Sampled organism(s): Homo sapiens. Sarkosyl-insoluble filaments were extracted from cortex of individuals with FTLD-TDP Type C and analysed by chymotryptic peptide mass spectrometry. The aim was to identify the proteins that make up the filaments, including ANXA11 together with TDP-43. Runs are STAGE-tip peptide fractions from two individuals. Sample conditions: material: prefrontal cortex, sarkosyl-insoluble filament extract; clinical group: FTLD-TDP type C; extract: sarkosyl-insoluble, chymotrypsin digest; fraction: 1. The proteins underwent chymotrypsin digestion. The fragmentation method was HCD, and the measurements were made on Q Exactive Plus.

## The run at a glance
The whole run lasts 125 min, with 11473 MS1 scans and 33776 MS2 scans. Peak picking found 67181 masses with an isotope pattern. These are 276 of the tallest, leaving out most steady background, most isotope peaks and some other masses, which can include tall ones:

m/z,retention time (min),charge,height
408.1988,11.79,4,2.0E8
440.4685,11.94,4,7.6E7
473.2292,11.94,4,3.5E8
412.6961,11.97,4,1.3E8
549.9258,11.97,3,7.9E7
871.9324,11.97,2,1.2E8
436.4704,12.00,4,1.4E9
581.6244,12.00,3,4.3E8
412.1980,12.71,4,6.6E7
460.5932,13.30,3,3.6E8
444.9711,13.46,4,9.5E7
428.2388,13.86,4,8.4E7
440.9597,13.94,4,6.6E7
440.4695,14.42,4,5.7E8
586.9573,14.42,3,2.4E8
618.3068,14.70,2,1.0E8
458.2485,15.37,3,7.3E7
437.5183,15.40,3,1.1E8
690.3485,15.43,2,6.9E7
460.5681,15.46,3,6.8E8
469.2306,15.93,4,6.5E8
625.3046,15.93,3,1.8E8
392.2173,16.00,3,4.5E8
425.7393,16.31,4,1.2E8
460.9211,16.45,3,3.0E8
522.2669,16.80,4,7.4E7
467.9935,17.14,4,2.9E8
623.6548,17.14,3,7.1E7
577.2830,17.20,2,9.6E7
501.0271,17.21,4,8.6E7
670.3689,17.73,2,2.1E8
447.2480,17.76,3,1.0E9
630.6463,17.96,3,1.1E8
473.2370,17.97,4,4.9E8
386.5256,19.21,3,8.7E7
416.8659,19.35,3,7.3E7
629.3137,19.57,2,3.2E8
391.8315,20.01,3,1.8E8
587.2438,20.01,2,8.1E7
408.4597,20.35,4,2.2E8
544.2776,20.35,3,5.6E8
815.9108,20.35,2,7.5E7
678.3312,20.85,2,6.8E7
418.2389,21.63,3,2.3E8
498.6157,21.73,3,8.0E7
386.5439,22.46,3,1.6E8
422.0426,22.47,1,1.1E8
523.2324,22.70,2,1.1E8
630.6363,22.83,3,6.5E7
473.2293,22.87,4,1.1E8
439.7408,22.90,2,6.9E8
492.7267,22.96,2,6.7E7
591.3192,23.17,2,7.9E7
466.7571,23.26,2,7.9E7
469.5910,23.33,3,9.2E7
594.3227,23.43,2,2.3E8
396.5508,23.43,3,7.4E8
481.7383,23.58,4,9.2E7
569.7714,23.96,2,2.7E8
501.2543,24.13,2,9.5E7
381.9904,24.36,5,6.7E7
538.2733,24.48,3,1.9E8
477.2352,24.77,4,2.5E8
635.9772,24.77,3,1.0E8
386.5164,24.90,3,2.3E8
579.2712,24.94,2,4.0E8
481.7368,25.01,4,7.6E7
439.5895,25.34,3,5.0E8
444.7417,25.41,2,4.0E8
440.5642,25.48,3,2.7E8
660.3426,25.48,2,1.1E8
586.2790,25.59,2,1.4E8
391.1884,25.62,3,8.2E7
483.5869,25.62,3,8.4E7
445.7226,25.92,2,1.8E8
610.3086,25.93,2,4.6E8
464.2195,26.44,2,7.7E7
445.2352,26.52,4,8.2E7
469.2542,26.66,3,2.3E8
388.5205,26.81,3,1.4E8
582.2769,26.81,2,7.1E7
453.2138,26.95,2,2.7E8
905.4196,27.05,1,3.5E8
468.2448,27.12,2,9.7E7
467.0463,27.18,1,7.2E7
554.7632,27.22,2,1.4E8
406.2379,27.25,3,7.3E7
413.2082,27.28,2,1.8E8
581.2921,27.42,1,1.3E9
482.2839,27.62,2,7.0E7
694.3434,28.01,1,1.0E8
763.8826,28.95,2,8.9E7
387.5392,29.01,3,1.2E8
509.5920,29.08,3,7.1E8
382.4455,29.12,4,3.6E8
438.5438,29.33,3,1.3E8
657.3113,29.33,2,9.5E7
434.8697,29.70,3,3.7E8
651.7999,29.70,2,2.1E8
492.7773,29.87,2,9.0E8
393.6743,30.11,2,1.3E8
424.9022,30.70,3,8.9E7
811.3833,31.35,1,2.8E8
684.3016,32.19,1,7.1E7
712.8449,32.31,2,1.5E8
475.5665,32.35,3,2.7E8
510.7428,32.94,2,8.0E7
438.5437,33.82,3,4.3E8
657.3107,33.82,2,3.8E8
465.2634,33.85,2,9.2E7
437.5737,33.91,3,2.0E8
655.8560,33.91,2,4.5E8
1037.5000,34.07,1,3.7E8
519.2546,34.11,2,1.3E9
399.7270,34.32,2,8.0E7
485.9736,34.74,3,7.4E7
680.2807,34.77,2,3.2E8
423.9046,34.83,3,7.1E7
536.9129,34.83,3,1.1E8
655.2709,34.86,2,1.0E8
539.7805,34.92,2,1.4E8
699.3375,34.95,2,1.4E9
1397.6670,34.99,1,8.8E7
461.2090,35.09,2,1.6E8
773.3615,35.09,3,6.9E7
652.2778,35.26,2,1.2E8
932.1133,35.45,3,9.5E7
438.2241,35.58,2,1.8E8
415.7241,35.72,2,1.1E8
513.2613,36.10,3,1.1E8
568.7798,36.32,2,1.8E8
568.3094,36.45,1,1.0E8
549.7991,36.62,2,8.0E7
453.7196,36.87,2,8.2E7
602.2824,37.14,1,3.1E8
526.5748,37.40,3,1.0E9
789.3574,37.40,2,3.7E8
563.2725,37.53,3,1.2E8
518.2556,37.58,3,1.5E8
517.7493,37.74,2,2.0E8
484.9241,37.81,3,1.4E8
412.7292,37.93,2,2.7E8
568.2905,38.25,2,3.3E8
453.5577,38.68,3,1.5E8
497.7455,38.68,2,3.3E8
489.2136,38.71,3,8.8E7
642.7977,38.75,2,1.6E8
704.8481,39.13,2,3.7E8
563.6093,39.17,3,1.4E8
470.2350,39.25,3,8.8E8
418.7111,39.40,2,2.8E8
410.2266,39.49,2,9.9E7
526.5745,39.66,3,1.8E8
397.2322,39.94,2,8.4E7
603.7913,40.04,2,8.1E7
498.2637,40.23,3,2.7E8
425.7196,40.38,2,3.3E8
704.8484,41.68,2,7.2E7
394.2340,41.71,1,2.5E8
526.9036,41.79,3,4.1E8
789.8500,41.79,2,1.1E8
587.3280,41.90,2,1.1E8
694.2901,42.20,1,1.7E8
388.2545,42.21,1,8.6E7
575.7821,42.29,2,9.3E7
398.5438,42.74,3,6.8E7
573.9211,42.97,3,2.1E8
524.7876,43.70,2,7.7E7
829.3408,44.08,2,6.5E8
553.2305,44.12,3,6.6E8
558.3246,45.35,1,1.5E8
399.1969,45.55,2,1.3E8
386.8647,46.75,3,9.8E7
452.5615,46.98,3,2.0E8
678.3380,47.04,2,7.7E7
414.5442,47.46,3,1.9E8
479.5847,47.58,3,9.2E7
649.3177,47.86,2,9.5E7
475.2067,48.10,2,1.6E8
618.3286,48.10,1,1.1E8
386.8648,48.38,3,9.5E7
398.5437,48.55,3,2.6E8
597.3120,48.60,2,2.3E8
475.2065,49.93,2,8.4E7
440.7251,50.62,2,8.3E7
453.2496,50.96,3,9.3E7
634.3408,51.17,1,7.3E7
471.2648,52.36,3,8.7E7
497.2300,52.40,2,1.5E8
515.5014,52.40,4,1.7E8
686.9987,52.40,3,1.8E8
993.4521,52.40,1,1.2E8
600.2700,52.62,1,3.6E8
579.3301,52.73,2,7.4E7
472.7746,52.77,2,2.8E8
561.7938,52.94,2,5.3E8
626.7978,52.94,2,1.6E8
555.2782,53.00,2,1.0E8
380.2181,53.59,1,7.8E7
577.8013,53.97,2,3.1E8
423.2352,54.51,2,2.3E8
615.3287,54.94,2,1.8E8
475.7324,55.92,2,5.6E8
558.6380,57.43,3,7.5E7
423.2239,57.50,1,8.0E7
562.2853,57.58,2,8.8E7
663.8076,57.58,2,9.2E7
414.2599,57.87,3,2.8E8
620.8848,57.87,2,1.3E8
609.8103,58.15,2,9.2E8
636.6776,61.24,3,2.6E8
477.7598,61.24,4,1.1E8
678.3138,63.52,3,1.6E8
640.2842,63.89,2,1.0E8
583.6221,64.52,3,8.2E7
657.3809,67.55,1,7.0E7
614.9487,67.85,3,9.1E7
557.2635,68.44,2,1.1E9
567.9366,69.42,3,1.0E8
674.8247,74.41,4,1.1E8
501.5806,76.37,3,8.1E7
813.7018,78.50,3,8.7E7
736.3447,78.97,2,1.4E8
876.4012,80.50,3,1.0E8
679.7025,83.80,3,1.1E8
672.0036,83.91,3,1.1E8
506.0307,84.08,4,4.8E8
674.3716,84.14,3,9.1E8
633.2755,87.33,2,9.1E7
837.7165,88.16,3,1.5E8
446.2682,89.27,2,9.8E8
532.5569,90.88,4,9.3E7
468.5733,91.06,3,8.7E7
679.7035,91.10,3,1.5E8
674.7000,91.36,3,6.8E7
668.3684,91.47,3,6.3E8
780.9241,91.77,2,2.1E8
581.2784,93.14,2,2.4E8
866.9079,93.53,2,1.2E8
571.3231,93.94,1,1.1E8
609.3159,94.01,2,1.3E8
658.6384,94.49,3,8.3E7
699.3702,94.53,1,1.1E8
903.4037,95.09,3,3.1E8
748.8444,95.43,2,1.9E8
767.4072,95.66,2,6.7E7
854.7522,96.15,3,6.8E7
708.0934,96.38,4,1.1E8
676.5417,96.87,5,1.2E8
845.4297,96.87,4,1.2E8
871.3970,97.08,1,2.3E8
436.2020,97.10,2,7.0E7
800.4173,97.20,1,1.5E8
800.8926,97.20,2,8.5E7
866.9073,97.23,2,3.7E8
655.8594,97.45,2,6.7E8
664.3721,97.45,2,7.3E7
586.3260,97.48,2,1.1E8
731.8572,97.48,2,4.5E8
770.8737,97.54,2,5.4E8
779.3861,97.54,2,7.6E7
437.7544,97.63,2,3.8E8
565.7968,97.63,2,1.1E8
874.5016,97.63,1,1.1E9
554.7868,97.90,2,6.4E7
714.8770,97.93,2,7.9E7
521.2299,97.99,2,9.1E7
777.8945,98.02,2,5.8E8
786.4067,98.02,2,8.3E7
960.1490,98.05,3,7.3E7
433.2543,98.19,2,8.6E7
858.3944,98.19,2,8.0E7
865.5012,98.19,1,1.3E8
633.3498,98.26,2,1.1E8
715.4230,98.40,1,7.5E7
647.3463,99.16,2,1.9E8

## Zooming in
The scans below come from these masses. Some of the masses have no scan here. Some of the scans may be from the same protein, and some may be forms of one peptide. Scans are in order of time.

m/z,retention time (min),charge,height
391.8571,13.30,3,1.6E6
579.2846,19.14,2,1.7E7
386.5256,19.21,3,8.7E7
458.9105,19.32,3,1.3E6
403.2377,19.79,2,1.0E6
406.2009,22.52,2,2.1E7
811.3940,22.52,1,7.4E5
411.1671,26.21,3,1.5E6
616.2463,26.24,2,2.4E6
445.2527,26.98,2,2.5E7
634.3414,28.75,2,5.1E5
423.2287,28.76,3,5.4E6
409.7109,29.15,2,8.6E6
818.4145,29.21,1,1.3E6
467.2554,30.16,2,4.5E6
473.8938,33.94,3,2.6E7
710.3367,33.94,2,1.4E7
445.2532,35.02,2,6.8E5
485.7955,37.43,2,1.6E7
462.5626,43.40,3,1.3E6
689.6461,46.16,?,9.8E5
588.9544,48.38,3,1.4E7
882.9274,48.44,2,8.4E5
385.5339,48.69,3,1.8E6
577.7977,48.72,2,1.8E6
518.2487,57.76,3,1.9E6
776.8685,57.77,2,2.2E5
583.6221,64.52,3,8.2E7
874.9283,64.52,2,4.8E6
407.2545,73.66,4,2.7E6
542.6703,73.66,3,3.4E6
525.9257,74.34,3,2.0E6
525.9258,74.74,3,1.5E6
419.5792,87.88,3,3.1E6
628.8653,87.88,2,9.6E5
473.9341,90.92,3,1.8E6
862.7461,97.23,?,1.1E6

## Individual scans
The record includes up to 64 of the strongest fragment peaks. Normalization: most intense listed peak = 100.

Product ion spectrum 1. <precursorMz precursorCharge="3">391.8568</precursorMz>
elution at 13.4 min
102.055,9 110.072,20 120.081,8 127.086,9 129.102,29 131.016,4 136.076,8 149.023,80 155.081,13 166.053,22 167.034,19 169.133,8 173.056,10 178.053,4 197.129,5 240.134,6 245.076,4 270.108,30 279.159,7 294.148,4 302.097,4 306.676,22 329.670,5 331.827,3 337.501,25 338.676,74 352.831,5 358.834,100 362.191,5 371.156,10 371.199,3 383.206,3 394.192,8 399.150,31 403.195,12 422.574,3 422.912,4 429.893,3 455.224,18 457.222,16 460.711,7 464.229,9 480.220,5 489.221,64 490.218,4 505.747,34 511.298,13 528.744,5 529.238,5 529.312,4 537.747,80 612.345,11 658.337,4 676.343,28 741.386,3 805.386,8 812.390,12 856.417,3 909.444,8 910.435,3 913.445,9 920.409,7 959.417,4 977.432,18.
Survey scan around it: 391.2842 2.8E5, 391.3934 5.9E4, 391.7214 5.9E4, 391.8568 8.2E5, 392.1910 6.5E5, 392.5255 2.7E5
Assignments:
166.053 → y1
294.148 → y2
676.343 → y5
338.676 → y5²⁺
805.386 → y6
403.195 → y6²⁺
920.409 → y7
460.711 → y7²⁺
977.432 → y8
489.221 → y8²⁺
537.747 → y9²⁺
358.834 → y9³⁺
197.129 → b2
612.345 → y5-CH4SO
658.337 → y5-H2O
306.676 → y5-CH4SO²⁺
329.670 → y5-H2O²⁺
741.386 → y6-CH4SO
371.199 → y6-CH4SO²⁺
394.192 → y6-H2O²⁺
856.417 → y7-CH4SO
959.417 → y8-H2O
457.222 → y8-CH4SO²⁺
480.220 → y8-H2O²⁺
505.747 → y9-CH4SO²⁺
528.744 → y9-H2O²⁺
529.238 → y9-NH3²⁺
169.133 → a2
270.108 → PGD internal
302.097 → GDE internal
383.206 → EPR internal
399.150 → PGDE internal
511.298 → PREK internal
102.055 → immonium E
Proposed sequence: VPGDEPREKM[Oxidation]
Certainty: 99%
Also possible: none close

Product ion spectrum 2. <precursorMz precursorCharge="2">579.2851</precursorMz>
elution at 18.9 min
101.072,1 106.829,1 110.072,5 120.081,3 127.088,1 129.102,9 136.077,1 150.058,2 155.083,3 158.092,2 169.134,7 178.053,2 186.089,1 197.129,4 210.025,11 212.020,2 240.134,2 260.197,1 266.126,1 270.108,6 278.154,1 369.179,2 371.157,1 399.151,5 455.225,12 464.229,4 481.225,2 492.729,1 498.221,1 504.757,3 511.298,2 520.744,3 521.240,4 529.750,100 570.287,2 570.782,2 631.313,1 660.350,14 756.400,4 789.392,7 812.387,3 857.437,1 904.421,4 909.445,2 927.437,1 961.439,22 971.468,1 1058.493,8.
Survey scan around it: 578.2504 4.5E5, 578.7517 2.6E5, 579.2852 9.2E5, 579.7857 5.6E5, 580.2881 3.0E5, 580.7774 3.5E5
Compared with scan 1, the neutral mass is about 15.99 Da lighter. Shared peaks include that scan's b2. Shifted by that mass: scan 1's y1 to 150.058, y2 to 278.154, y5 to 660.350, y6 to 789.392, y7 to 904.421.
Assignments:
150.058 → y1
278.154 → y2
660.350 → y5
789.392 → y6
904.421 → y7
961.439 → y8
481.225 → y8²⁺
1058.493 → y9
529.750 → y9²⁺
197.129 → b2
369.179 → b4
498.221 → b5
504.757 → b9²⁺
520.744 → y9-H2O²⁺
521.240 → y9-NH3²⁺
169.134 → a2
127.088 → PG-CO internal
155.083 → PG internal
270.108 → PGD internal
399.151 → PGDE internal
511.298 → PREK internal
Proposed sequence: VPGDEPREKM
Certainty: 99%
Also possible: none close

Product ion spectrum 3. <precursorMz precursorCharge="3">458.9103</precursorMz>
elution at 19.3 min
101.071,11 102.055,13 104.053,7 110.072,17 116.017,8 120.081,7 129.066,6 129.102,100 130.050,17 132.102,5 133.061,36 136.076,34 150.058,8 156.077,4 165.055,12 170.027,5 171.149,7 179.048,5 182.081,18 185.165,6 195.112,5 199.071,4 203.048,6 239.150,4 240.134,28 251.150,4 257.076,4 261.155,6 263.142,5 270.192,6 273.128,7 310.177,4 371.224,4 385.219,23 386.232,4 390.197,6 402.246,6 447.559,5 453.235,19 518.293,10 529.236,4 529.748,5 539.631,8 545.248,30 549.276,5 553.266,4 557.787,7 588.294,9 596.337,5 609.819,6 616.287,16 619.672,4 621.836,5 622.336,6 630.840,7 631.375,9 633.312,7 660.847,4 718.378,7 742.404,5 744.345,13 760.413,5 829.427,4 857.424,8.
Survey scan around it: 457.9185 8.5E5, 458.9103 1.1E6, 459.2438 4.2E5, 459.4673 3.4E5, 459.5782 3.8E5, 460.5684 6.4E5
Assignments:
133.061 → y1
261.155 → y2
390.197 → y3
518.293 → y4
631.375 → y5
553.266 → y9²⁺
270.192 → b2
385.219 → b3
545.248 → b4
273.128 → b4²⁺
616.287 → b5
744.345 → b6
857.424 → b7
557.787 → b9²⁺
621.836 → b10²⁺
742.404 → y6-NH3
549.276 → b9-NH3²⁺
588.294 → a5
829.427 → a7
453.235 → precursor-NH3³⁺
101.071 → immonium Q
102.055 → immonium E
622.336 → b10²⁺ isotope
Proposed sequence: RLDC[Carbamidomethyl]AQLKEKN
Certainty: 99%
Also possible: none close

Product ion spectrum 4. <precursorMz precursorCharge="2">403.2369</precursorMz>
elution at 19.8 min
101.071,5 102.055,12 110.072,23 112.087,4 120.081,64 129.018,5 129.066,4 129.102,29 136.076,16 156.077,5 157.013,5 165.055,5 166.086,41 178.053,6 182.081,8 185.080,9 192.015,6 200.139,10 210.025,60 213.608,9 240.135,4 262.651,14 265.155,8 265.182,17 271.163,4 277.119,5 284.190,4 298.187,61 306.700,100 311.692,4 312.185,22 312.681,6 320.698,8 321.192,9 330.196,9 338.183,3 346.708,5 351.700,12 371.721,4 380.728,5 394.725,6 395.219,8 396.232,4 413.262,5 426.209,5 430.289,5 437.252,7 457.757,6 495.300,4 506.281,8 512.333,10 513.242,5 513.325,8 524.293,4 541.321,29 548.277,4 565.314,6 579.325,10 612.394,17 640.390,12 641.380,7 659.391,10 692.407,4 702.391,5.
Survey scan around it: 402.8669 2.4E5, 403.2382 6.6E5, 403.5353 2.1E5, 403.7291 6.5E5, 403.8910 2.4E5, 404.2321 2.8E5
Assignments: none
Proposed sequence: no reliable match

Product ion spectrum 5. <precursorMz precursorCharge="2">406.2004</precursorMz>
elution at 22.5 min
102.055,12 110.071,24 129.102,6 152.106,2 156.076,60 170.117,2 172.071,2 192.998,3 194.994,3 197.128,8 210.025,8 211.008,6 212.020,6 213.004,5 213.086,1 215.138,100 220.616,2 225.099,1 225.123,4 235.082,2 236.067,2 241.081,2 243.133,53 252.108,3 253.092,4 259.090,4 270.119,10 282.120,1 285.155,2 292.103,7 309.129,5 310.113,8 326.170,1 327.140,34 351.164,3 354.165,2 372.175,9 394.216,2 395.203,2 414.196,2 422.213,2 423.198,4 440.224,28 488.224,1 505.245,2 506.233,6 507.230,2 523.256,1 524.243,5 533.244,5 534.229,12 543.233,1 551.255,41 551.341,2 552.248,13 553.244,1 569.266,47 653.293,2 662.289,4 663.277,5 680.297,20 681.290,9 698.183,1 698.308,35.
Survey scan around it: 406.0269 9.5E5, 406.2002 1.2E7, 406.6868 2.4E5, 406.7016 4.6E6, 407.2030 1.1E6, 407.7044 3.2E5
Assignments:
156.076 → y1
270.119 → y2
327.140 → y3
440.224 → y4
220.616 → y4²⁺
569.266 → y5
698.308 → y6
243.133 → b2
372.175 → b3
252.108 → y2-H2O
253.092 → y2-NH3
309.129 → y3-H2O
310.113 → y3-NH3
422.213 → y4-H2O
423.198 → y4-NH3
551.255 → y5-H2O
680.297 → y6-H2O
225.123 → b2-H2O
354.165 → b3-H2O
215.138 → a2
172.071 → GN internal
241.081 → EE-H2O internal
259.090 → EE internal
285.155 → LGN internal
414.196 → ELGN internal
102.055 → immonium E
110.071 → immonium H
Proposed sequence: LEELGNH
Certainty: 99%
Also possible: none close

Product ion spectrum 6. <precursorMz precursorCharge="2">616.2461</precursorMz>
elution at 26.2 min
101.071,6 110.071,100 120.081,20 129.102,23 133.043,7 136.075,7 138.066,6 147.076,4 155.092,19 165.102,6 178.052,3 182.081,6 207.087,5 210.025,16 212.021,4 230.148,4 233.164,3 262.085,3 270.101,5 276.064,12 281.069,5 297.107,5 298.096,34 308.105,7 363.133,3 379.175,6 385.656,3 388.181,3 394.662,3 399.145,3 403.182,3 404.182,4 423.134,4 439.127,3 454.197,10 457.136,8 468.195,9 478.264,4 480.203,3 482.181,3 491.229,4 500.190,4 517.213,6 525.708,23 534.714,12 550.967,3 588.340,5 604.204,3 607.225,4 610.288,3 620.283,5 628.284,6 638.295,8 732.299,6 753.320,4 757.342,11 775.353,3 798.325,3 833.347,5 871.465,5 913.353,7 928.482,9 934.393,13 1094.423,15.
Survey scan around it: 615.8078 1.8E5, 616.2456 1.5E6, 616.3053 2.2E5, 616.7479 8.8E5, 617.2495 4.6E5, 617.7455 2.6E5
Assignments:
182.081 → y1
297.107 → y2
457.136 → y3
604.204 → y4
732.299 → y5
833.347 → y6
934.393 → y7
1094.423 → y8
298.096 → b2
399.145 → b3
500.190 → b4
628.284 → b5
775.353 → b6
388.181 → b6²⁺
468.195 → b7²⁺
525.708 → b8²⁺
439.127 → y3-H2O
482.181 → b4-H2O
757.342 → b6-H2O
379.175 → b6-H2O²⁺
270.101 → a2
230.148 → TK internal
262.085 → C[Carbamidomethyl]T internal
276.064 → C[Carbamidomethyl]D internal
308.105 → FC[Carbamidomethyl] internal
363.133 → C[Carbamidomethyl]TT internal
423.134 → FC[Carbamidomethyl]D internal
478.264 → TTKF internal
491.229 → C[Carbamidomethyl]TTK internal
110.071 → immonium H
120.081 → immonium F
133.043 → immonium C(cam)
136.075 → immonium Y
Proposed sequence: HC[Carbamidomethyl]TTKFC[Carbamidomethyl]DY
Certainty: 99%
Also possible: none close

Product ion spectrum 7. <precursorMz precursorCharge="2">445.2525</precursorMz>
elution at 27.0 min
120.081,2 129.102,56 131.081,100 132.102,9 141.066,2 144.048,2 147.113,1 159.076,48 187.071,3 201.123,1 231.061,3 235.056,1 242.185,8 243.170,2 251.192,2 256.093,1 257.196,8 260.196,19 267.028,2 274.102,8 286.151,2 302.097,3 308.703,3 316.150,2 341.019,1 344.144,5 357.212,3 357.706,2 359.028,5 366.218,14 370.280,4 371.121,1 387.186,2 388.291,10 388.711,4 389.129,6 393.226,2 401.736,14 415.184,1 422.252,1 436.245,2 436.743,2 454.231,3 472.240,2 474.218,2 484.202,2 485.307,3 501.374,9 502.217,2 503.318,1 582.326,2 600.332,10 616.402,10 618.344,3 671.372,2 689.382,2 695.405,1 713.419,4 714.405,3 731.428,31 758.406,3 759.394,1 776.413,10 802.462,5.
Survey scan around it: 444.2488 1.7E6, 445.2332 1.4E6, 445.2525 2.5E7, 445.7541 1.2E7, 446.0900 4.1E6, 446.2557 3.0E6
Assignments:
132.102 → y1
260.196 → y2
388.291 → y3
501.374 → y4
251.192 → y4²⁺
616.402 → y5
308.703 → y5²⁺
731.428 → y6
366.218 → y6²⁺
802.462 → y7
401.736 → y7²⁺
159.076 → b2
274.102 → b3
389.129 → b4
502.217 → b5
758.406 → b7
242.185 → y2-H2O
243.170 → y2-NH3
370.280 → y3-H2O
713.419 → y6-H2O
714.405 → y6-NH3
357.212 → y6-H2O²⁺
357.706 → y6-NH3²⁺
393.226 → y7-NH3²⁺
141.066 → b2-H2O
256.093 → b3-H2O
371.121 → b4-H2O
484.202 → b5-H2O
131.081 → a2
474.218 → a5
436.245 → precursor-H2O²⁺
436.743 → precursor-NH3²⁺
187.071 → AD internal
231.061 → DD internal
257.196 → KK internal
302.097 → ADD internal
344.144 → DDL internal
415.184 → ADDL internal
472.240 → DDLK internal
485.307 → DLKK internal
Proposed sequence: SADDLKKL
Certainty: 99%
Also possible: none close

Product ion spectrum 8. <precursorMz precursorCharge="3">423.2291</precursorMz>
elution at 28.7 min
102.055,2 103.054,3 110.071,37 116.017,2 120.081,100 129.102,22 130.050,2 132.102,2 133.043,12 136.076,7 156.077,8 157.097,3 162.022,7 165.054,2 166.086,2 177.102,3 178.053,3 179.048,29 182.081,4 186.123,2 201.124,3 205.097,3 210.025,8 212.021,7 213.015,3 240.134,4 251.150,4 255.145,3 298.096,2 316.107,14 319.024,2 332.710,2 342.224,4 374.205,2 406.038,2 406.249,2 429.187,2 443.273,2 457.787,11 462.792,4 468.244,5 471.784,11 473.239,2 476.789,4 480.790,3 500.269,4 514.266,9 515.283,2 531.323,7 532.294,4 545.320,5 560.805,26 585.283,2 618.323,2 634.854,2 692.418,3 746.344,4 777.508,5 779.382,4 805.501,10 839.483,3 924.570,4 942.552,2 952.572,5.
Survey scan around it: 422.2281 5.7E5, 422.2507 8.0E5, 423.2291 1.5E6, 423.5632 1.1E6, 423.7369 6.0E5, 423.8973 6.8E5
Assignments:
179.048 → y1
316.107 → y2
429.187 → y3
585.283 → y5
779.382 → y7
468.244 → y8²⁺
532.294 → y9²⁺
560.805 → y10²⁺
374.205 → y10³⁺
205.097 → b2
839.483 → b8
952.572 → b9
476.789 → b9²⁺
545.320 → b10²⁺
298.096 → y2-H2O
177.102 → a2
924.570 → a9
129.102 → GV-CO internal
157.097 → GV internal
186.123 → GK internal
251.150 → LH internal
342.224 → GKR internal
110.071 → immonium H
120.081 → immonium F
133.043 → immonium C(cam)
Proposed sequence: FGKRPPGVLHC[Carbamidomethyl]
Certainty: 99%
Also possible: none close

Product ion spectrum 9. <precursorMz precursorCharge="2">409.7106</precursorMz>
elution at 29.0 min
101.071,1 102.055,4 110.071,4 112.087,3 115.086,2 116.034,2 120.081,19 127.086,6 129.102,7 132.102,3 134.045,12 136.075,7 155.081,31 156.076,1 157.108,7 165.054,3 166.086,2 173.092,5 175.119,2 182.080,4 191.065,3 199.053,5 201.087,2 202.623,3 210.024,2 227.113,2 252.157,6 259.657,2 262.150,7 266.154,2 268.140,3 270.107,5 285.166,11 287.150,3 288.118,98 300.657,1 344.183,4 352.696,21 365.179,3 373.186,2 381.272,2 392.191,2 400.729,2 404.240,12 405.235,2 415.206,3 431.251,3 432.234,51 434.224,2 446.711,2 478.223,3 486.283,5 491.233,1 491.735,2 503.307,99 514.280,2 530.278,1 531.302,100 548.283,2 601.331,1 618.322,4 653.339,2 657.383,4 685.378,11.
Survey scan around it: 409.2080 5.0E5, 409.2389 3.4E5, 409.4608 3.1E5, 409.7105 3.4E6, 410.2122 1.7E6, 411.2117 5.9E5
Assignments:
134.045 → y1
191.065 → y2
288.118 → y3
285.166 → b2
432.234 → b3
531.302 → b4
266.154 → b4²⁺
685.378 → b6
116.034 → y1-H2O
270.107 → y3-H2O
268.140 → b2-NH3
415.206 → b3-NH3
514.280 → b4-NH3
404.240 → a3
503.307 → a4
657.383 → a6
127.086 → PG-CO internal
155.081 → PG internal
101.071 → immonium Q
112.087 → immonium R-NH3
120.081 → immonium F
Proposed sequence: RQFVPGD
Certainty: 99%
Also possible: none close

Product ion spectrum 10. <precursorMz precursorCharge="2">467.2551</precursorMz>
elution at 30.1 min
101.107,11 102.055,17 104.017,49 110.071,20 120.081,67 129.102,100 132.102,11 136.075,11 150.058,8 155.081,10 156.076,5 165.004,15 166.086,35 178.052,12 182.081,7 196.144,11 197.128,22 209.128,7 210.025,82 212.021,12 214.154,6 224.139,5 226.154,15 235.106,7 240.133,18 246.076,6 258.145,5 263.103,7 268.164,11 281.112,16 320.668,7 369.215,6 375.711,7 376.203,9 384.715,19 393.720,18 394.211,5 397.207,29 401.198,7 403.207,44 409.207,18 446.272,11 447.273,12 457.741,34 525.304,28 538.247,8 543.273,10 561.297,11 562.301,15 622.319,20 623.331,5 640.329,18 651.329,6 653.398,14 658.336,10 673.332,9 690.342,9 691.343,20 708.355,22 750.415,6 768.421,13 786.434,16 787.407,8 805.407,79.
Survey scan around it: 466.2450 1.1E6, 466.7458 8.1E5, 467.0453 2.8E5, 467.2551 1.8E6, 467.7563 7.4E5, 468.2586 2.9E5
Assignments:
166.086 → y1
281.112 → y2
409.207 → y3
538.247 → y4
651.329 → y5
708.355 → y6
805.407 → y7
403.207 → y7²⁺
226.154 → b2
525.304 → b5
653.398 → b6
768.421 → b7
384.715 → b7²⁺
263.103 → y2-H2O
690.342 → y6-H2O
209.128 → b2-NH3
750.415 → b7-H2O
375.711 → b7-H2O²⁺
376.203 → b7-NH3²⁺
101.107 → a1
155.081 → PG internal
240.133 → EK-H2O internal
258.145 → EK internal
268.164 → PGL internal
397.207 → PGLE internal
640.329 → PGLEKD internal
102.055 → immonium E
120.081 → immonium F
Proposed sequence: KPGLEKDF
Certainty: 99%
Also possible: none close

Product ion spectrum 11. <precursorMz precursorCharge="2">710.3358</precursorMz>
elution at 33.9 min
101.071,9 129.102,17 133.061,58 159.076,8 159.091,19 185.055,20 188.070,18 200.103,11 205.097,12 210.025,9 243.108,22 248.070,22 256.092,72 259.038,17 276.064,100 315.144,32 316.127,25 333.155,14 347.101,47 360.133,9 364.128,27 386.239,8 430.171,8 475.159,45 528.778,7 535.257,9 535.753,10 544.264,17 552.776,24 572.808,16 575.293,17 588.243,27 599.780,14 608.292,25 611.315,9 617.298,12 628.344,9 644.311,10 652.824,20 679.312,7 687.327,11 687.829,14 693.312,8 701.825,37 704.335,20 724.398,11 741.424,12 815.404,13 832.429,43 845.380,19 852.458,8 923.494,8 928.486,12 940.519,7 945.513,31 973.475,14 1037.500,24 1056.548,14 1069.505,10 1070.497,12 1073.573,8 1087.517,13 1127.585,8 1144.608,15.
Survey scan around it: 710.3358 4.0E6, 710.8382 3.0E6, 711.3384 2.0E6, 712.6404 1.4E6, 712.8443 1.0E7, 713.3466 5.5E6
Assignments:
205.097 → y1
333.155 → y2
575.293 → y4
704.335 → y5
832.429 → y6
945.513 → y7
1073.573 → y8
1144.608 → y9
572.808 → y9²⁺
652.824 → y10²⁺
276.064 → b2
347.101 → b3
475.159 → b4
588.243 → b5
845.380 → b7
973.475 → b8
1087.517 → b9
544.264 → b9²⁺
608.292 → b10²⁺
315.144 → y2-H2O
316.127 → y2-NH3
430.171 → y3-NH3
815.404 → y6-NH3
928.486 → y7-NH3
1056.548 → y8-NH3
528.778 → y8-NH3²⁺
1127.585 → y9-NH3
644.311 → y10-NH3²⁺
1069.505 → b9-H2O
1070.497 → b9-NH3
535.257 → b9-H2O²⁺
535.753 → b9-NH3²⁺
599.780 → b10-NH3²⁺
248.070 → a2
701.825 → precursor-NH3²⁺
200.103 → AQ internal
243.108 → NQ internal
360.133 → C[Carbamidomethyl]AQ internal
386.239 → KEK internal
101.071 → immonium Q
159.091 → immonium W
Proposed sequence: DC[Carbamidomethyl]AQLKEKNQW
Certainty: 99%
Also possible: none close

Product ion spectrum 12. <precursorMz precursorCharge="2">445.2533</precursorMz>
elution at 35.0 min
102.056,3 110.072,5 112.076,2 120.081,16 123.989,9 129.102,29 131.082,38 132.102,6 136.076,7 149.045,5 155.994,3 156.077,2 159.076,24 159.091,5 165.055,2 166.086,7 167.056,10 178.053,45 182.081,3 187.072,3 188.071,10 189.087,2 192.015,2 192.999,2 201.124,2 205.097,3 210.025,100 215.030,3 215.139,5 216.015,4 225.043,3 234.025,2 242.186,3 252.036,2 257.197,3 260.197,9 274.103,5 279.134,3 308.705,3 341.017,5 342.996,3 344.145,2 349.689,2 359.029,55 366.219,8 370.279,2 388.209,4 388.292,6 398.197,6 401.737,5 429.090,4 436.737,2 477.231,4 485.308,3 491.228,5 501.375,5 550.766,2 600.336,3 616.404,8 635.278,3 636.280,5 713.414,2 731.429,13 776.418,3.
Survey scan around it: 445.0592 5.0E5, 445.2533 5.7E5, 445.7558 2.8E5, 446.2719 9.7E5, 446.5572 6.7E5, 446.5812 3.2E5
The same precursor as scan 7, but 8 min later. The peaks in common include scan 7's y2, y3, y4, y5, y5²⁺, y6, y6²⁺ and y7²⁺.
Assignments:
132.102 → y1
260.197 → y2
388.292 → y3
501.375 → y4
616.404 → y5
308.705 → y5²⁺
731.429 → y6
366.219 → y6²⁺
401.737 → y7²⁺
159.076 → b2
274.103 → b3
242.186 → y2-H2O
370.279 → y3-H2O
713.414 → y6-H2O
131.082 → a2
436.737 → precursor-NH3²⁺
344.145 → DDL internal
485.308 → DLKK internal
Proposed sequence: SADDLKKL
Certainty: 99%
Also possible: none close

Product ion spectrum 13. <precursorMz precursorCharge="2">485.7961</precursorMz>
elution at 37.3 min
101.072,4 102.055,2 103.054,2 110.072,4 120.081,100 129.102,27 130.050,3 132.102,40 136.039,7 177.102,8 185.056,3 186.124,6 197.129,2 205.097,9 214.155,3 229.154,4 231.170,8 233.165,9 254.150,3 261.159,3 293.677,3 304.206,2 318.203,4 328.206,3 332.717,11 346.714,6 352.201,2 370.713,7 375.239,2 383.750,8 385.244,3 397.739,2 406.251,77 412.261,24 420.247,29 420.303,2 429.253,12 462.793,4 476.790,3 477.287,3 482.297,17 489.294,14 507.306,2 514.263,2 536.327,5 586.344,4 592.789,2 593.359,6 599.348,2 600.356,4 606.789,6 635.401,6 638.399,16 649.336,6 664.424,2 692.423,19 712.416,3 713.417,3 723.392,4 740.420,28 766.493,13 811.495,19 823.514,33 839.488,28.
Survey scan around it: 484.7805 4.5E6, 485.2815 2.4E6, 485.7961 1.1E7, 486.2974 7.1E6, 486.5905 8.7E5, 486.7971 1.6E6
Relative to scan 8, this peptide measures about 297.09 Da lighter. Shared peaks include scan 8's b2 and b8. Shifted by that mass, divided by the ion's charge: scan 8's y3 to 132.102 (y1 here), y7 to 482.297 (y5 here), y9²⁺ to 383.750 (y7²⁺ here), y10²⁺ to 412.261 (y8²⁺ here).
Assignments:
132.102 → y1
231.170 → y2
385.244 → y4
482.297 → y5
638.399 → y6
766.493 → y7
383.750 → y7²⁺
823.514 → y8
412.261 → y8²⁺
205.097 → b2
489.294 → b4
586.344 → b5
293.677 → b5²⁺
740.420 → b7
370.713 → b7²⁺
839.488 → b8
420.247 → b8²⁺
375.239 → y7-NH3²⁺
723.392 → b7-NH3
177.102 → a2
811.495 → a8
476.790 → precursor-H2O²⁺
477.287 → precursor-NH3²⁺
186.124 → GK internal
254.150 → PGV internal
120.081 → immonium F
Proposed sequence: FGKRPPGVL
Certainty: 99%
Also possible: none close

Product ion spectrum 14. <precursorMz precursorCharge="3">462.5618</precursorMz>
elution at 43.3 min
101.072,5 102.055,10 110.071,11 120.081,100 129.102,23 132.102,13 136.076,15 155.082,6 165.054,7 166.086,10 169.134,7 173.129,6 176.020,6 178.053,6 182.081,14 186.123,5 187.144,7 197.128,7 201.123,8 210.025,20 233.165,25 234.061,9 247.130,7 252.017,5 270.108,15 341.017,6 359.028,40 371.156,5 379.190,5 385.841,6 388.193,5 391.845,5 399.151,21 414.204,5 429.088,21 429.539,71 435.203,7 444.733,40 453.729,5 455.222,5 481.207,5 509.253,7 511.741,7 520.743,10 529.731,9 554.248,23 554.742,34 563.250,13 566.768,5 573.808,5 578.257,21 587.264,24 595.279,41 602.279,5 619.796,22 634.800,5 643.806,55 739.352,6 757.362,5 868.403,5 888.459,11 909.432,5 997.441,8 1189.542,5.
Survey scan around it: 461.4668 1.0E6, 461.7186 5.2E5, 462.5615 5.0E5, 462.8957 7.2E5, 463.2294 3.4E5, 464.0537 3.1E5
Relative to scan 2, this peptide measures about 228.11 Da heavier. Recurring here: that scan's b2. Shifted by that mass, divided by the ion's charge: scan 2's y5 to 888.459 (y7 here), y8 to 1189.542 (y10 here), y9²⁺ to 643.806 (y11²⁺ here).
Assignments:
132.102 → y1
247.130 → y2
888.459 → y7
444.733 → y7²⁺
509.253 → y8²⁺
566.768 → y9²⁺
1189.542 → y10
643.806 → y11²⁺
429.539 → y11³⁺
197.128 → b2
634.800 → y11-H2O²⁺
169.134 → a2
270.108 → PGD internal
399.151 → PGDE internal
757.362 → PREKMD internal
102.055 → immonium E
Proposed sequence: VPGDEPREKMDL
Certainty: 95%
Also possible: none close

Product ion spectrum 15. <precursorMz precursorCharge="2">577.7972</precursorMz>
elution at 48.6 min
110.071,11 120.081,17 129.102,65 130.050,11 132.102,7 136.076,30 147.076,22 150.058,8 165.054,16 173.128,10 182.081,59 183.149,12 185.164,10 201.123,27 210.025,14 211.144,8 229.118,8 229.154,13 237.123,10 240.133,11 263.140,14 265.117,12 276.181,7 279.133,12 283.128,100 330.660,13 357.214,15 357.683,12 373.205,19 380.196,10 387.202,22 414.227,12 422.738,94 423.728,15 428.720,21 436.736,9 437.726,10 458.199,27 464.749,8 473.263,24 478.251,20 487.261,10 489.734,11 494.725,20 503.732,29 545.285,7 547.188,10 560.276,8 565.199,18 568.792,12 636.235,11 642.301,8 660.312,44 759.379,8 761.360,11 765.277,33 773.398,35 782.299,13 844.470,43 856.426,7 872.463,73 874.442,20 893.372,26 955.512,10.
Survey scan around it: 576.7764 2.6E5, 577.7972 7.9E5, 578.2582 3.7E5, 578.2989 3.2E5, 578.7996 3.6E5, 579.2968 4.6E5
Assignments:
182.081 → y1
283.128 → y2
545.285 → b4
660.312 → b5
330.660 → b5²⁺
773.398 → b6
387.202 → b6²⁺
872.463 → b7
436.736 → b7²⁺
487.261 → b8²⁺
265.117 → y2-H2O
642.301 → b5-H2O
478.251 → b8-H2O²⁺
844.470 → a7
568.792 → precursor-H2O²⁺
136.076 → immonium Y
Proposed sequence: REKMDLVTY
Certainty: 99%
Also possible: none close

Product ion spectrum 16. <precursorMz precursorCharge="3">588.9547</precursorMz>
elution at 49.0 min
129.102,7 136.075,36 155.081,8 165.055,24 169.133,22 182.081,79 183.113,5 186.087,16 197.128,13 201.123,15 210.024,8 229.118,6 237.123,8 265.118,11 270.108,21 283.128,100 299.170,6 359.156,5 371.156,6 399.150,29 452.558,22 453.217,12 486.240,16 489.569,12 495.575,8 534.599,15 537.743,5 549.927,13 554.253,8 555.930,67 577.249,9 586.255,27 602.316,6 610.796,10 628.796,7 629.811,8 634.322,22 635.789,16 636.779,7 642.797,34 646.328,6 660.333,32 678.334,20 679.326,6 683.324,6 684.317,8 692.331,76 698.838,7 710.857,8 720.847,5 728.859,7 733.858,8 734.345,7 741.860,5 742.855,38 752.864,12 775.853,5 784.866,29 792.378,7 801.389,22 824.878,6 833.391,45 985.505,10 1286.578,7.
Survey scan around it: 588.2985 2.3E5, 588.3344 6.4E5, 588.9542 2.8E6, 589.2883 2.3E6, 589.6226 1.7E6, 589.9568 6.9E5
Against scan 1, this peptide measures about 591.29 Da heavier. The peaks in common include that scan's b2. Moved by the same mass, divided by the ion's charge: scan 1's y5²⁺ to 634.322 (y10²⁺ here), y6²⁺ to 698.838 (y11²⁺ here), y8²⁺ to 784.866 (y13²⁺ here), y9²⁺ to 833.391 (y14²⁺ here), y9³⁺ to 555.930 (y14³⁺ here).
Assignments:
182.081 → y1
283.128 → y2
634.322 → y10²⁺
698.838 → y11²⁺
784.866 → y13²⁺
833.391 → y14²⁺
555.930 → y14³⁺
197.128 → b2
635.789 → b11²⁺
692.331 → b12²⁺
741.860 → b13²⁺
265.118 → y2-H2O
602.316 → y10-CH4SO²⁺
752.864 → y13-CH4SO²⁺
775.853 → y13-H2O²⁺
801.389 → y14-CH4SO²⁺
824.878 → y14-NH3²⁺
734.345 → b7-NH3
683.324 → b12-H2O²⁺
169.133 → a2
155.081 → PG internal
183.113 → VT-H2O internal
201.123 → VT internal
229.118 → DL internal
270.108 → PGD internal
399.150 → PGDE internal
136.075 → immonium Y
Proposed sequence: VPGDEPREKM[Oxidation]DLVTY
Certainty: 99%
Also possible: none close

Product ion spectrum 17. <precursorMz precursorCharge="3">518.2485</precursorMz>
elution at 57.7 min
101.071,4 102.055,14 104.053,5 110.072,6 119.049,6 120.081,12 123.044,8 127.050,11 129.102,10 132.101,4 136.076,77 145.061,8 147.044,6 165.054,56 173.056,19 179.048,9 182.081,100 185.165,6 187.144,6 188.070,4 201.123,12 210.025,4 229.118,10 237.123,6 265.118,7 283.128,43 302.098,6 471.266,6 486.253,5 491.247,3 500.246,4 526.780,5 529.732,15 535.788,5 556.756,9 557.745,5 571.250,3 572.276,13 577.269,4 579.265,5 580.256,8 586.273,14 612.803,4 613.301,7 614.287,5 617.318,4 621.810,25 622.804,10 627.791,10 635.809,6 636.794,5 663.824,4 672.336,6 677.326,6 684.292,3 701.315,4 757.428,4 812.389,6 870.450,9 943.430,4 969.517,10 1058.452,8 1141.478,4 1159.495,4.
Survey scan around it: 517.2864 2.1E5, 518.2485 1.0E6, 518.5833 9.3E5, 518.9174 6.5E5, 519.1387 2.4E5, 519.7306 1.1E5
Against scan 15, the neutral mass is about 398.14 Da heavier. The peaks in common include that scan's y1 and y2. Shifted by that mass, divided by the ion's charge: scan 15's b4 to 943.430 (b8 here), b5 to 1058.452 (b9 here), b5²⁺ to 529.732 (b9²⁺ here), b6²⁺ to 586.273 (b10²⁺ here), b7²⁺ to 635.809 (b11²⁺ here).
Assignments:
182.081 → y1
283.128 → y2
173.056 → b2
302.098 → b3
684.292 → b6
812.389 → b7
943.430 → b8
1058.452 → b9
529.732 → b9²⁺
586.273 → b10²⁺
635.809 → b11²⁺
265.118 → y2-H2O
617.318 → y10-H2O²⁺
577.269 → b10-H2O²⁺
677.326 → b12-H2O²⁺
145.061 → a2
201.123 → VT internal
229.118 → DL internal
102.055 → immonium E
104.053 → immonium M
136.076 → immonium Y
Proposed sequence: GDEPREKMDLVTY
Certainty: 99%
Also possible: none close

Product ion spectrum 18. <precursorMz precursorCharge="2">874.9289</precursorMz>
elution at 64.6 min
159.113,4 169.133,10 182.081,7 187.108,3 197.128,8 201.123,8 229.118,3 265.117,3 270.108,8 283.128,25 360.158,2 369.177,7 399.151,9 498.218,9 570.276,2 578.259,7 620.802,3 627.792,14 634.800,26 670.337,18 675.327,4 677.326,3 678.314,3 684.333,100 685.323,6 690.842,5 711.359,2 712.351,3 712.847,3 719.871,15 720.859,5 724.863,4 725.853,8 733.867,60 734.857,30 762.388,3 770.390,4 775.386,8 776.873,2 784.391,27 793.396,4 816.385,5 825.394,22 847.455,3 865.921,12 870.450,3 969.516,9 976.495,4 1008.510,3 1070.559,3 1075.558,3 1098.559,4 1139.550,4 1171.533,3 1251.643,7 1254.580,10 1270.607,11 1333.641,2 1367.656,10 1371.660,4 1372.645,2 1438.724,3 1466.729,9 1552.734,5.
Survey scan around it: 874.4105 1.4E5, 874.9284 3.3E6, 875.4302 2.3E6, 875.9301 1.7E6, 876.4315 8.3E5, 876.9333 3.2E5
Compared with scan 16, the neutral mass is about 16.00 Da lighter. The peaks in common include that scan's b2, y1 and y2. Moved by the same mass, divided by the ion's charge: that scan's b11²⁺ to 627.792, b12²⁺ to 684.333, b13²⁺ to 733.867, y11²⁺ to 690.842, y13²⁺ to 776.873.
Assignments:
182.081 → y1
283.128 → y2
1251.643 → y10
690.842 → y11²⁺
1552.734 → y13
776.873 → y13²⁺
825.394 → y14²⁺
197.128 → b2
369.177 → b4
498.218 → b5
1008.510 → b9
1139.550 → b10
570.276 → b10²⁺
1254.580 → b11
627.792 → b11²⁺
1367.656 → b12
684.333 → b12²⁺
1466.729 → b13
733.867 → b13²⁺
784.391 → b14²⁺
265.117 → y2-H2O
816.385 → y14-H2O²⁺
675.327 → b12-H2O²⁺
724.863 → b13-H2O²⁺
775.386 → b14-H2O²⁺
169.133 → a2
865.921 → precursor-H2O²⁺
201.123 → VT internal
229.118 → DL internal
270.108 → PGD internal
360.158 → MDL internal
399.151 → PGDE internal
Proposed sequence: VPGDEPREKMDLVTY
Certainty: 99%
Also possible: none close

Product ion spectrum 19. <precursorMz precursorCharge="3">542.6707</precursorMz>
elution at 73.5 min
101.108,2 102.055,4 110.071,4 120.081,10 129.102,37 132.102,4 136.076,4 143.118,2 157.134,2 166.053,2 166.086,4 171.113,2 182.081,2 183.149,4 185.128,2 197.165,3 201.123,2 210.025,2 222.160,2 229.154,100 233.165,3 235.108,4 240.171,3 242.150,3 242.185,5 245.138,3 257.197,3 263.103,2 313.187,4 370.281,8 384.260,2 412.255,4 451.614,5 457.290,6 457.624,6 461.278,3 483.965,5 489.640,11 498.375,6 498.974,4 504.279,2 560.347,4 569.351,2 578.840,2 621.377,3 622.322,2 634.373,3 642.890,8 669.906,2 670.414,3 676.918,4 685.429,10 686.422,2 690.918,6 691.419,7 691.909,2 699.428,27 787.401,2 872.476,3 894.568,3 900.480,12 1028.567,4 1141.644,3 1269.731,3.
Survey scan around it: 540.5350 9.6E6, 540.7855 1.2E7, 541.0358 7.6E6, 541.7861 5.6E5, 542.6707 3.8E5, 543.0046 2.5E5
Assignments:
132.102 → y1
229.154 → y2
257.197 → b2
129.102 → b2²⁺
370.281 → b3
498.375 → b4
894.568 → b8
569.351 → b10²⁺
642.890 → b11²⁺
699.428 → b12²⁺
240.171 → b2-NH3
560.347 → b10-H2O²⁺
634.373 → b11-NH3²⁺
690.918 → b12-NH3²⁺
101.108 → a1
143.118 → GL-CO internal
171.113 → GL internal
235.108 → DF-CO internal
242.185 → KL internal
263.103 → DF internal
504.279 → KDFL internal
102.055 → immonium E
120.081 → immonium F
691.419 → b12-NH3²⁺ isotope
Proposed sequence: KKLKPGLEKDFLPL
Certainty: 99%
Also possible: none close

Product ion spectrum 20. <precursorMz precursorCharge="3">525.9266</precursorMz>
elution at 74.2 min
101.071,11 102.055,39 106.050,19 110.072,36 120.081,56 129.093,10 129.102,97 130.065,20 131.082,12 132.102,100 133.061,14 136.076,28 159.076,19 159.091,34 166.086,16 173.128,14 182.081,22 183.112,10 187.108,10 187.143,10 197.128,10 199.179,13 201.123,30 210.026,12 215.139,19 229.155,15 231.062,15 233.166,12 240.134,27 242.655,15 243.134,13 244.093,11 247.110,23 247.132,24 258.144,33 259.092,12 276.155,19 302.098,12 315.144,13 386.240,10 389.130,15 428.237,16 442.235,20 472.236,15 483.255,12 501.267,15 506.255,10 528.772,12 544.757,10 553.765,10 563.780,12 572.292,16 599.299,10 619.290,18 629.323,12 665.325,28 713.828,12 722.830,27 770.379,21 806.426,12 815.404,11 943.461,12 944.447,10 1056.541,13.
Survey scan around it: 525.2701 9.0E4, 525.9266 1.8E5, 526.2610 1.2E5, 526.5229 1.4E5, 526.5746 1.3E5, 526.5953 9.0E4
Assignments:
132.102 → y1
258.144 → b2
386.240 → b3
501.267 → b4
629.323 → b5
815.404 → b6
943.461 → b7
472.236 → b7²⁺
1056.541 → b8
528.772 → b8²⁺
572.292 → b9²⁺
665.325 → b11²⁺
240.134 → b2-H2O
483.255 → b4-H2O
563.780 → b9-NH3²⁺
599.299 → b10-NH3²⁺
713.828 → b12-H2O²⁺
302.098 → ADD internal
389.130 → SADD internal
101.071 → immonium Q
102.055 → immonium E
159.091 → immonium W
Proposed sequence: KEKN[Deamidated]QWQLSADDL
Certainty: 90%
Also possible: KEKNQ[Deamidated]WQLSADDL (prob. 5%)
Same sequence; the site is what is uncertain.

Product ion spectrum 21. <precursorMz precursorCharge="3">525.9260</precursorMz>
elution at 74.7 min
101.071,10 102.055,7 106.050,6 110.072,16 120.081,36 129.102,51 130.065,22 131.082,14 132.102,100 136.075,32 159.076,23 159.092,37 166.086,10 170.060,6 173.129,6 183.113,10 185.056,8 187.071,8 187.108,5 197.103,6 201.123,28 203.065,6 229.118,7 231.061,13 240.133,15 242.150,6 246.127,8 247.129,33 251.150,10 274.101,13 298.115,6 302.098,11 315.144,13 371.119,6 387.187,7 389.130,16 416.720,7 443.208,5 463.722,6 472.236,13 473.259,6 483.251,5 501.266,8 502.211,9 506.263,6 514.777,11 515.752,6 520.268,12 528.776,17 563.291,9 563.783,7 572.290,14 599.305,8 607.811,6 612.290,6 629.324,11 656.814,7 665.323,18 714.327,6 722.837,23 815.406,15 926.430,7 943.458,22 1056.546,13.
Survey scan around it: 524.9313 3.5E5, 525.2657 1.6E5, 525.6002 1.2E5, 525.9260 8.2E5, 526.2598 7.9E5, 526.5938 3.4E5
The same precursor as scan 20. Recurring here: that scan's b6, b7, b7²⁺, b8, b8²⁺, b9²⁺, b11²⁺ and y1.
Assignments:
132.102 → y1
247.129 → y2
501.266 → b4
629.324 → b5
815.406 → b6
943.458 → b7
472.236 → b7²⁺
1056.546 → b8
528.776 → b8²⁺
572.290 → b9²⁺
607.811 → b10²⁺
665.323 → b11²⁺
722.837 → b12²⁺
229.118 → y2-H2O
502.211 → y5-H2O
240.133 → b2-H2O
483.251 → b4-H2O
926.430 → b7-NH3
463.722 → b7-NH3²⁺
520.268 → b8-NH3²⁺
563.291 → b9-H2O²⁺
563.783 → b9-NH3²⁺
656.814 → b11-NH3²⁺
714.327 → b12-NH3²⁺
131.082 → SA-CO internal
159.076 → SA internal
173.129 → LS-CO internal
183.113 → LS-H2O internal
187.071 → AD internal
201.123 → LS internal
203.065 → DD-CO internal
231.061 → DD internal
242.150 → QL internal
274.101 → SAD internal
302.098 → ADD internal
315.144 → QW internal
387.187 → LSAD internal
389.130 → SADD internal
101.071 → immonium Q
102.055 → immonium E
159.092 → immonium W
Proposed sequence: KEKN[Deamidated]QWQLSADDL
Certainty: 95%
Also possible: none close

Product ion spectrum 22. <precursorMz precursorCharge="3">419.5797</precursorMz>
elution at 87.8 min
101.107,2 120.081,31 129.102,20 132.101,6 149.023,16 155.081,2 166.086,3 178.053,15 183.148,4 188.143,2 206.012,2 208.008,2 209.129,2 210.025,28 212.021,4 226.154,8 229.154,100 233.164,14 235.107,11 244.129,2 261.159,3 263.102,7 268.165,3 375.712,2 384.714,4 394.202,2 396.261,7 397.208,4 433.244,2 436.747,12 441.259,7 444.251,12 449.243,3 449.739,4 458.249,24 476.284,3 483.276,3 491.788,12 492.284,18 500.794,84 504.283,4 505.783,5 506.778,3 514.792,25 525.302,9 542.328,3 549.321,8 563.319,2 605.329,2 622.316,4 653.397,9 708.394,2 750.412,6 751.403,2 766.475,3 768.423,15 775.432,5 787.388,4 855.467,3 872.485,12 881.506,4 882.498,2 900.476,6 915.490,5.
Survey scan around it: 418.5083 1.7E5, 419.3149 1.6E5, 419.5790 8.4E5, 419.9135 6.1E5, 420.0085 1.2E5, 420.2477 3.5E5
Against scan 10, this peptide measures about 323.22 Da heavier. The peaks in common include scan 10's b2, b5, b6, b7 and b7²⁺.
Assignments:
132.101 → y1
229.154 → y2
226.154 → b2
396.261 → b4
525.302 → b5
653.397 → b6
768.423 → b7
384.714 → b7²⁺
915.490 → b8
458.249 → b8²⁺
514.792 → b9²⁺
563.319 → b10²⁺
209.129 → b2-NH3
750.412 → b7-H2O
751.403 → b7-NH3
375.712 → b7-H2O²⁺
449.243 → b8-H2O²⁺
449.739 → b8-NH3²⁺
505.783 → b9-H2O²⁺
101.107 → a1
155.081 → PG internal
233.164 → FL-CO internal
235.107 → DF-CO internal
244.129 → KD internal
261.159 → FL internal
263.102 → DF internal
268.165 → PGL internal
397.208 → PGLE internal
504.283 → KDFL internal
120.081 → immonium F
Proposed sequence: KPGLEKDFLPL
Certainty: 99%
Also possible: none close

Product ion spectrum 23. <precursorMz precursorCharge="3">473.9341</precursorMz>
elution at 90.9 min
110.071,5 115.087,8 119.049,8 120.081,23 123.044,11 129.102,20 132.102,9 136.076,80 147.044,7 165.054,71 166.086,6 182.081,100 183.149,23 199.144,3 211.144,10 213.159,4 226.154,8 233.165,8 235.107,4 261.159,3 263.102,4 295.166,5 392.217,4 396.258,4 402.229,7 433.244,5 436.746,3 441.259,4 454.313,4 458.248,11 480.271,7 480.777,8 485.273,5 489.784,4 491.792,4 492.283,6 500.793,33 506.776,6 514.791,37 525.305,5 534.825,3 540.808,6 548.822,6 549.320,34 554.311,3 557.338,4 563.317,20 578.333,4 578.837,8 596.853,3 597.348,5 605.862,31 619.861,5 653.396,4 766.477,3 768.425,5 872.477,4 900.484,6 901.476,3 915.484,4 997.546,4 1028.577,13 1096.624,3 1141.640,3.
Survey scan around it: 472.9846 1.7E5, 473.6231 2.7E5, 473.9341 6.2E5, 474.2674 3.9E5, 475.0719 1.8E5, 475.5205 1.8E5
Relative to scan 22, this peptide measures about 163.06 Da heavier. Recurring here: that scan's b4, b5, b6, b7, b8, b8²⁺, b9²⁺ and b10²⁺. Shifted by that mass: scan 22's y1 to 295.166 (y2 here), y2 to 392.217 (y3 here).
Assignments:
182.081 → y1
295.166 → y2
392.217 → y3
226.154 → b2
396.258 → b4
525.305 → b5
653.396 → b6
768.425 → b7
915.484 → b8
458.248 → b8²⁺
1028.577 → b9
514.791 → b9²⁺
563.317 → b10²⁺
619.861 → b11²⁺
554.311 → b10-H2O²⁺
183.149 → LP-CO internal
211.144 → LP internal
233.165 → FL-CO internal
235.107 → DF-CO internal
261.159 → FL internal
263.102 → DF internal
120.081 → immonium F
136.076 → immonium Y
Proposed sequence: KPGLEKDFLPLY
Certainty: 99%
Also possible: none close

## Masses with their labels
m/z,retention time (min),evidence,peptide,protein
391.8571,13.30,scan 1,VPGDEPREKM[Oxidation],CNP
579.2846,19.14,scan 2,VPGDEPREKM,CNP
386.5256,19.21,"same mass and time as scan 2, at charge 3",VPGDEPREKM,CNP
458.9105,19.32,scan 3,RLDC[Carbamidomethyl]AQLKEKN,CNP
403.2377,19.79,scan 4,unknown,-
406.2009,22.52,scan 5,LEELGNH,CNP
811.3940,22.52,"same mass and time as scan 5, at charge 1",LEELGNH,CNP
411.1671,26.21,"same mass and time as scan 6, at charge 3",HC[Carbamidomethyl]TTKFC[Carbamidomethyl]DY,CNP
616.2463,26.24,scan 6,HC[Carbamidomethyl]TTKFC[Carbamidomethyl]DY,CNP
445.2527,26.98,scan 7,SADDLKKL,CNP
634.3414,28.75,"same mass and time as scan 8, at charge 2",FGKRPPGVLHC[Carbamidomethyl],CNP
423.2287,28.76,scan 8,FGKRPPGVLHC[Carbamidomethyl],CNP
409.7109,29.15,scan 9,RQFVPGD,CNP
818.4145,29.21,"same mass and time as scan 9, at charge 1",RQFVPGD,CNP
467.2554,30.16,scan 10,KPGLEKDF,CNP
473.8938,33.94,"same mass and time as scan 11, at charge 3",DC[Carbamidomethyl]AQLKEKNQW,CNP
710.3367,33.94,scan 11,DC[Carbamidomethyl]AQLKEKNQW,CNP
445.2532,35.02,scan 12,SADDLKKL,CNP
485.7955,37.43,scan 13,FGKRPPGVL,CNP
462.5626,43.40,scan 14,VPGDEPREKMDL,CNP
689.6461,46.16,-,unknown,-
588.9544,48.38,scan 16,VPGDEPREKM[Oxidation]DLVTY,CNP
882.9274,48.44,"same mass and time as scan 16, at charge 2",VPGDEPREKM[Oxidation]DLVTY,CNP
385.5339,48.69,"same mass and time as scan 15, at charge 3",REKMDLVTY,CNP
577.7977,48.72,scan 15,REKMDLVTY,CNP
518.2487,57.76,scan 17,GDEPREKMDLVTY,CNP
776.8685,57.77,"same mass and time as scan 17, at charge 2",GDEPREKMDLVTY,CNP
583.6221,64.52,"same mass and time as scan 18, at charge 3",VPGDEPREKMDLVTY,CNP
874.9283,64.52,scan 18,VPGDEPREKMDLVTY,CNP
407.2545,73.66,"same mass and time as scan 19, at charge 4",KKLKPGLEKDFLPL,CNP
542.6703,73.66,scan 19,KKLKPGLEKDFLPL,CNP
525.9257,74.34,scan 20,KEKN[Deamidated]QWQLSADDL (site uncertain),CNP
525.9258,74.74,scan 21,KEKN[Deamidated]QWQLSADDL,CNP
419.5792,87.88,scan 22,KPGLEKDFLPL,CNP
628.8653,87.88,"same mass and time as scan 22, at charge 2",KPGLEKDFLPL,CNP
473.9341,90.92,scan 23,KPGLEKDFLPLY,CNP
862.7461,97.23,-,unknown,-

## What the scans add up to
- Scans 1, 2, 3, 5, 6, 7, 8, 9, 10, 11, 12, 13, 14, 15, 16, 17, 18, 19, 20, 21, 22 and 23: 18 peptides of 2',3'-cyclic-nucleotide 3'-phosphodiesterase (CNP, P09543). These scans cover residues 155-189, 210-216 and 224-259 of its 421 residues.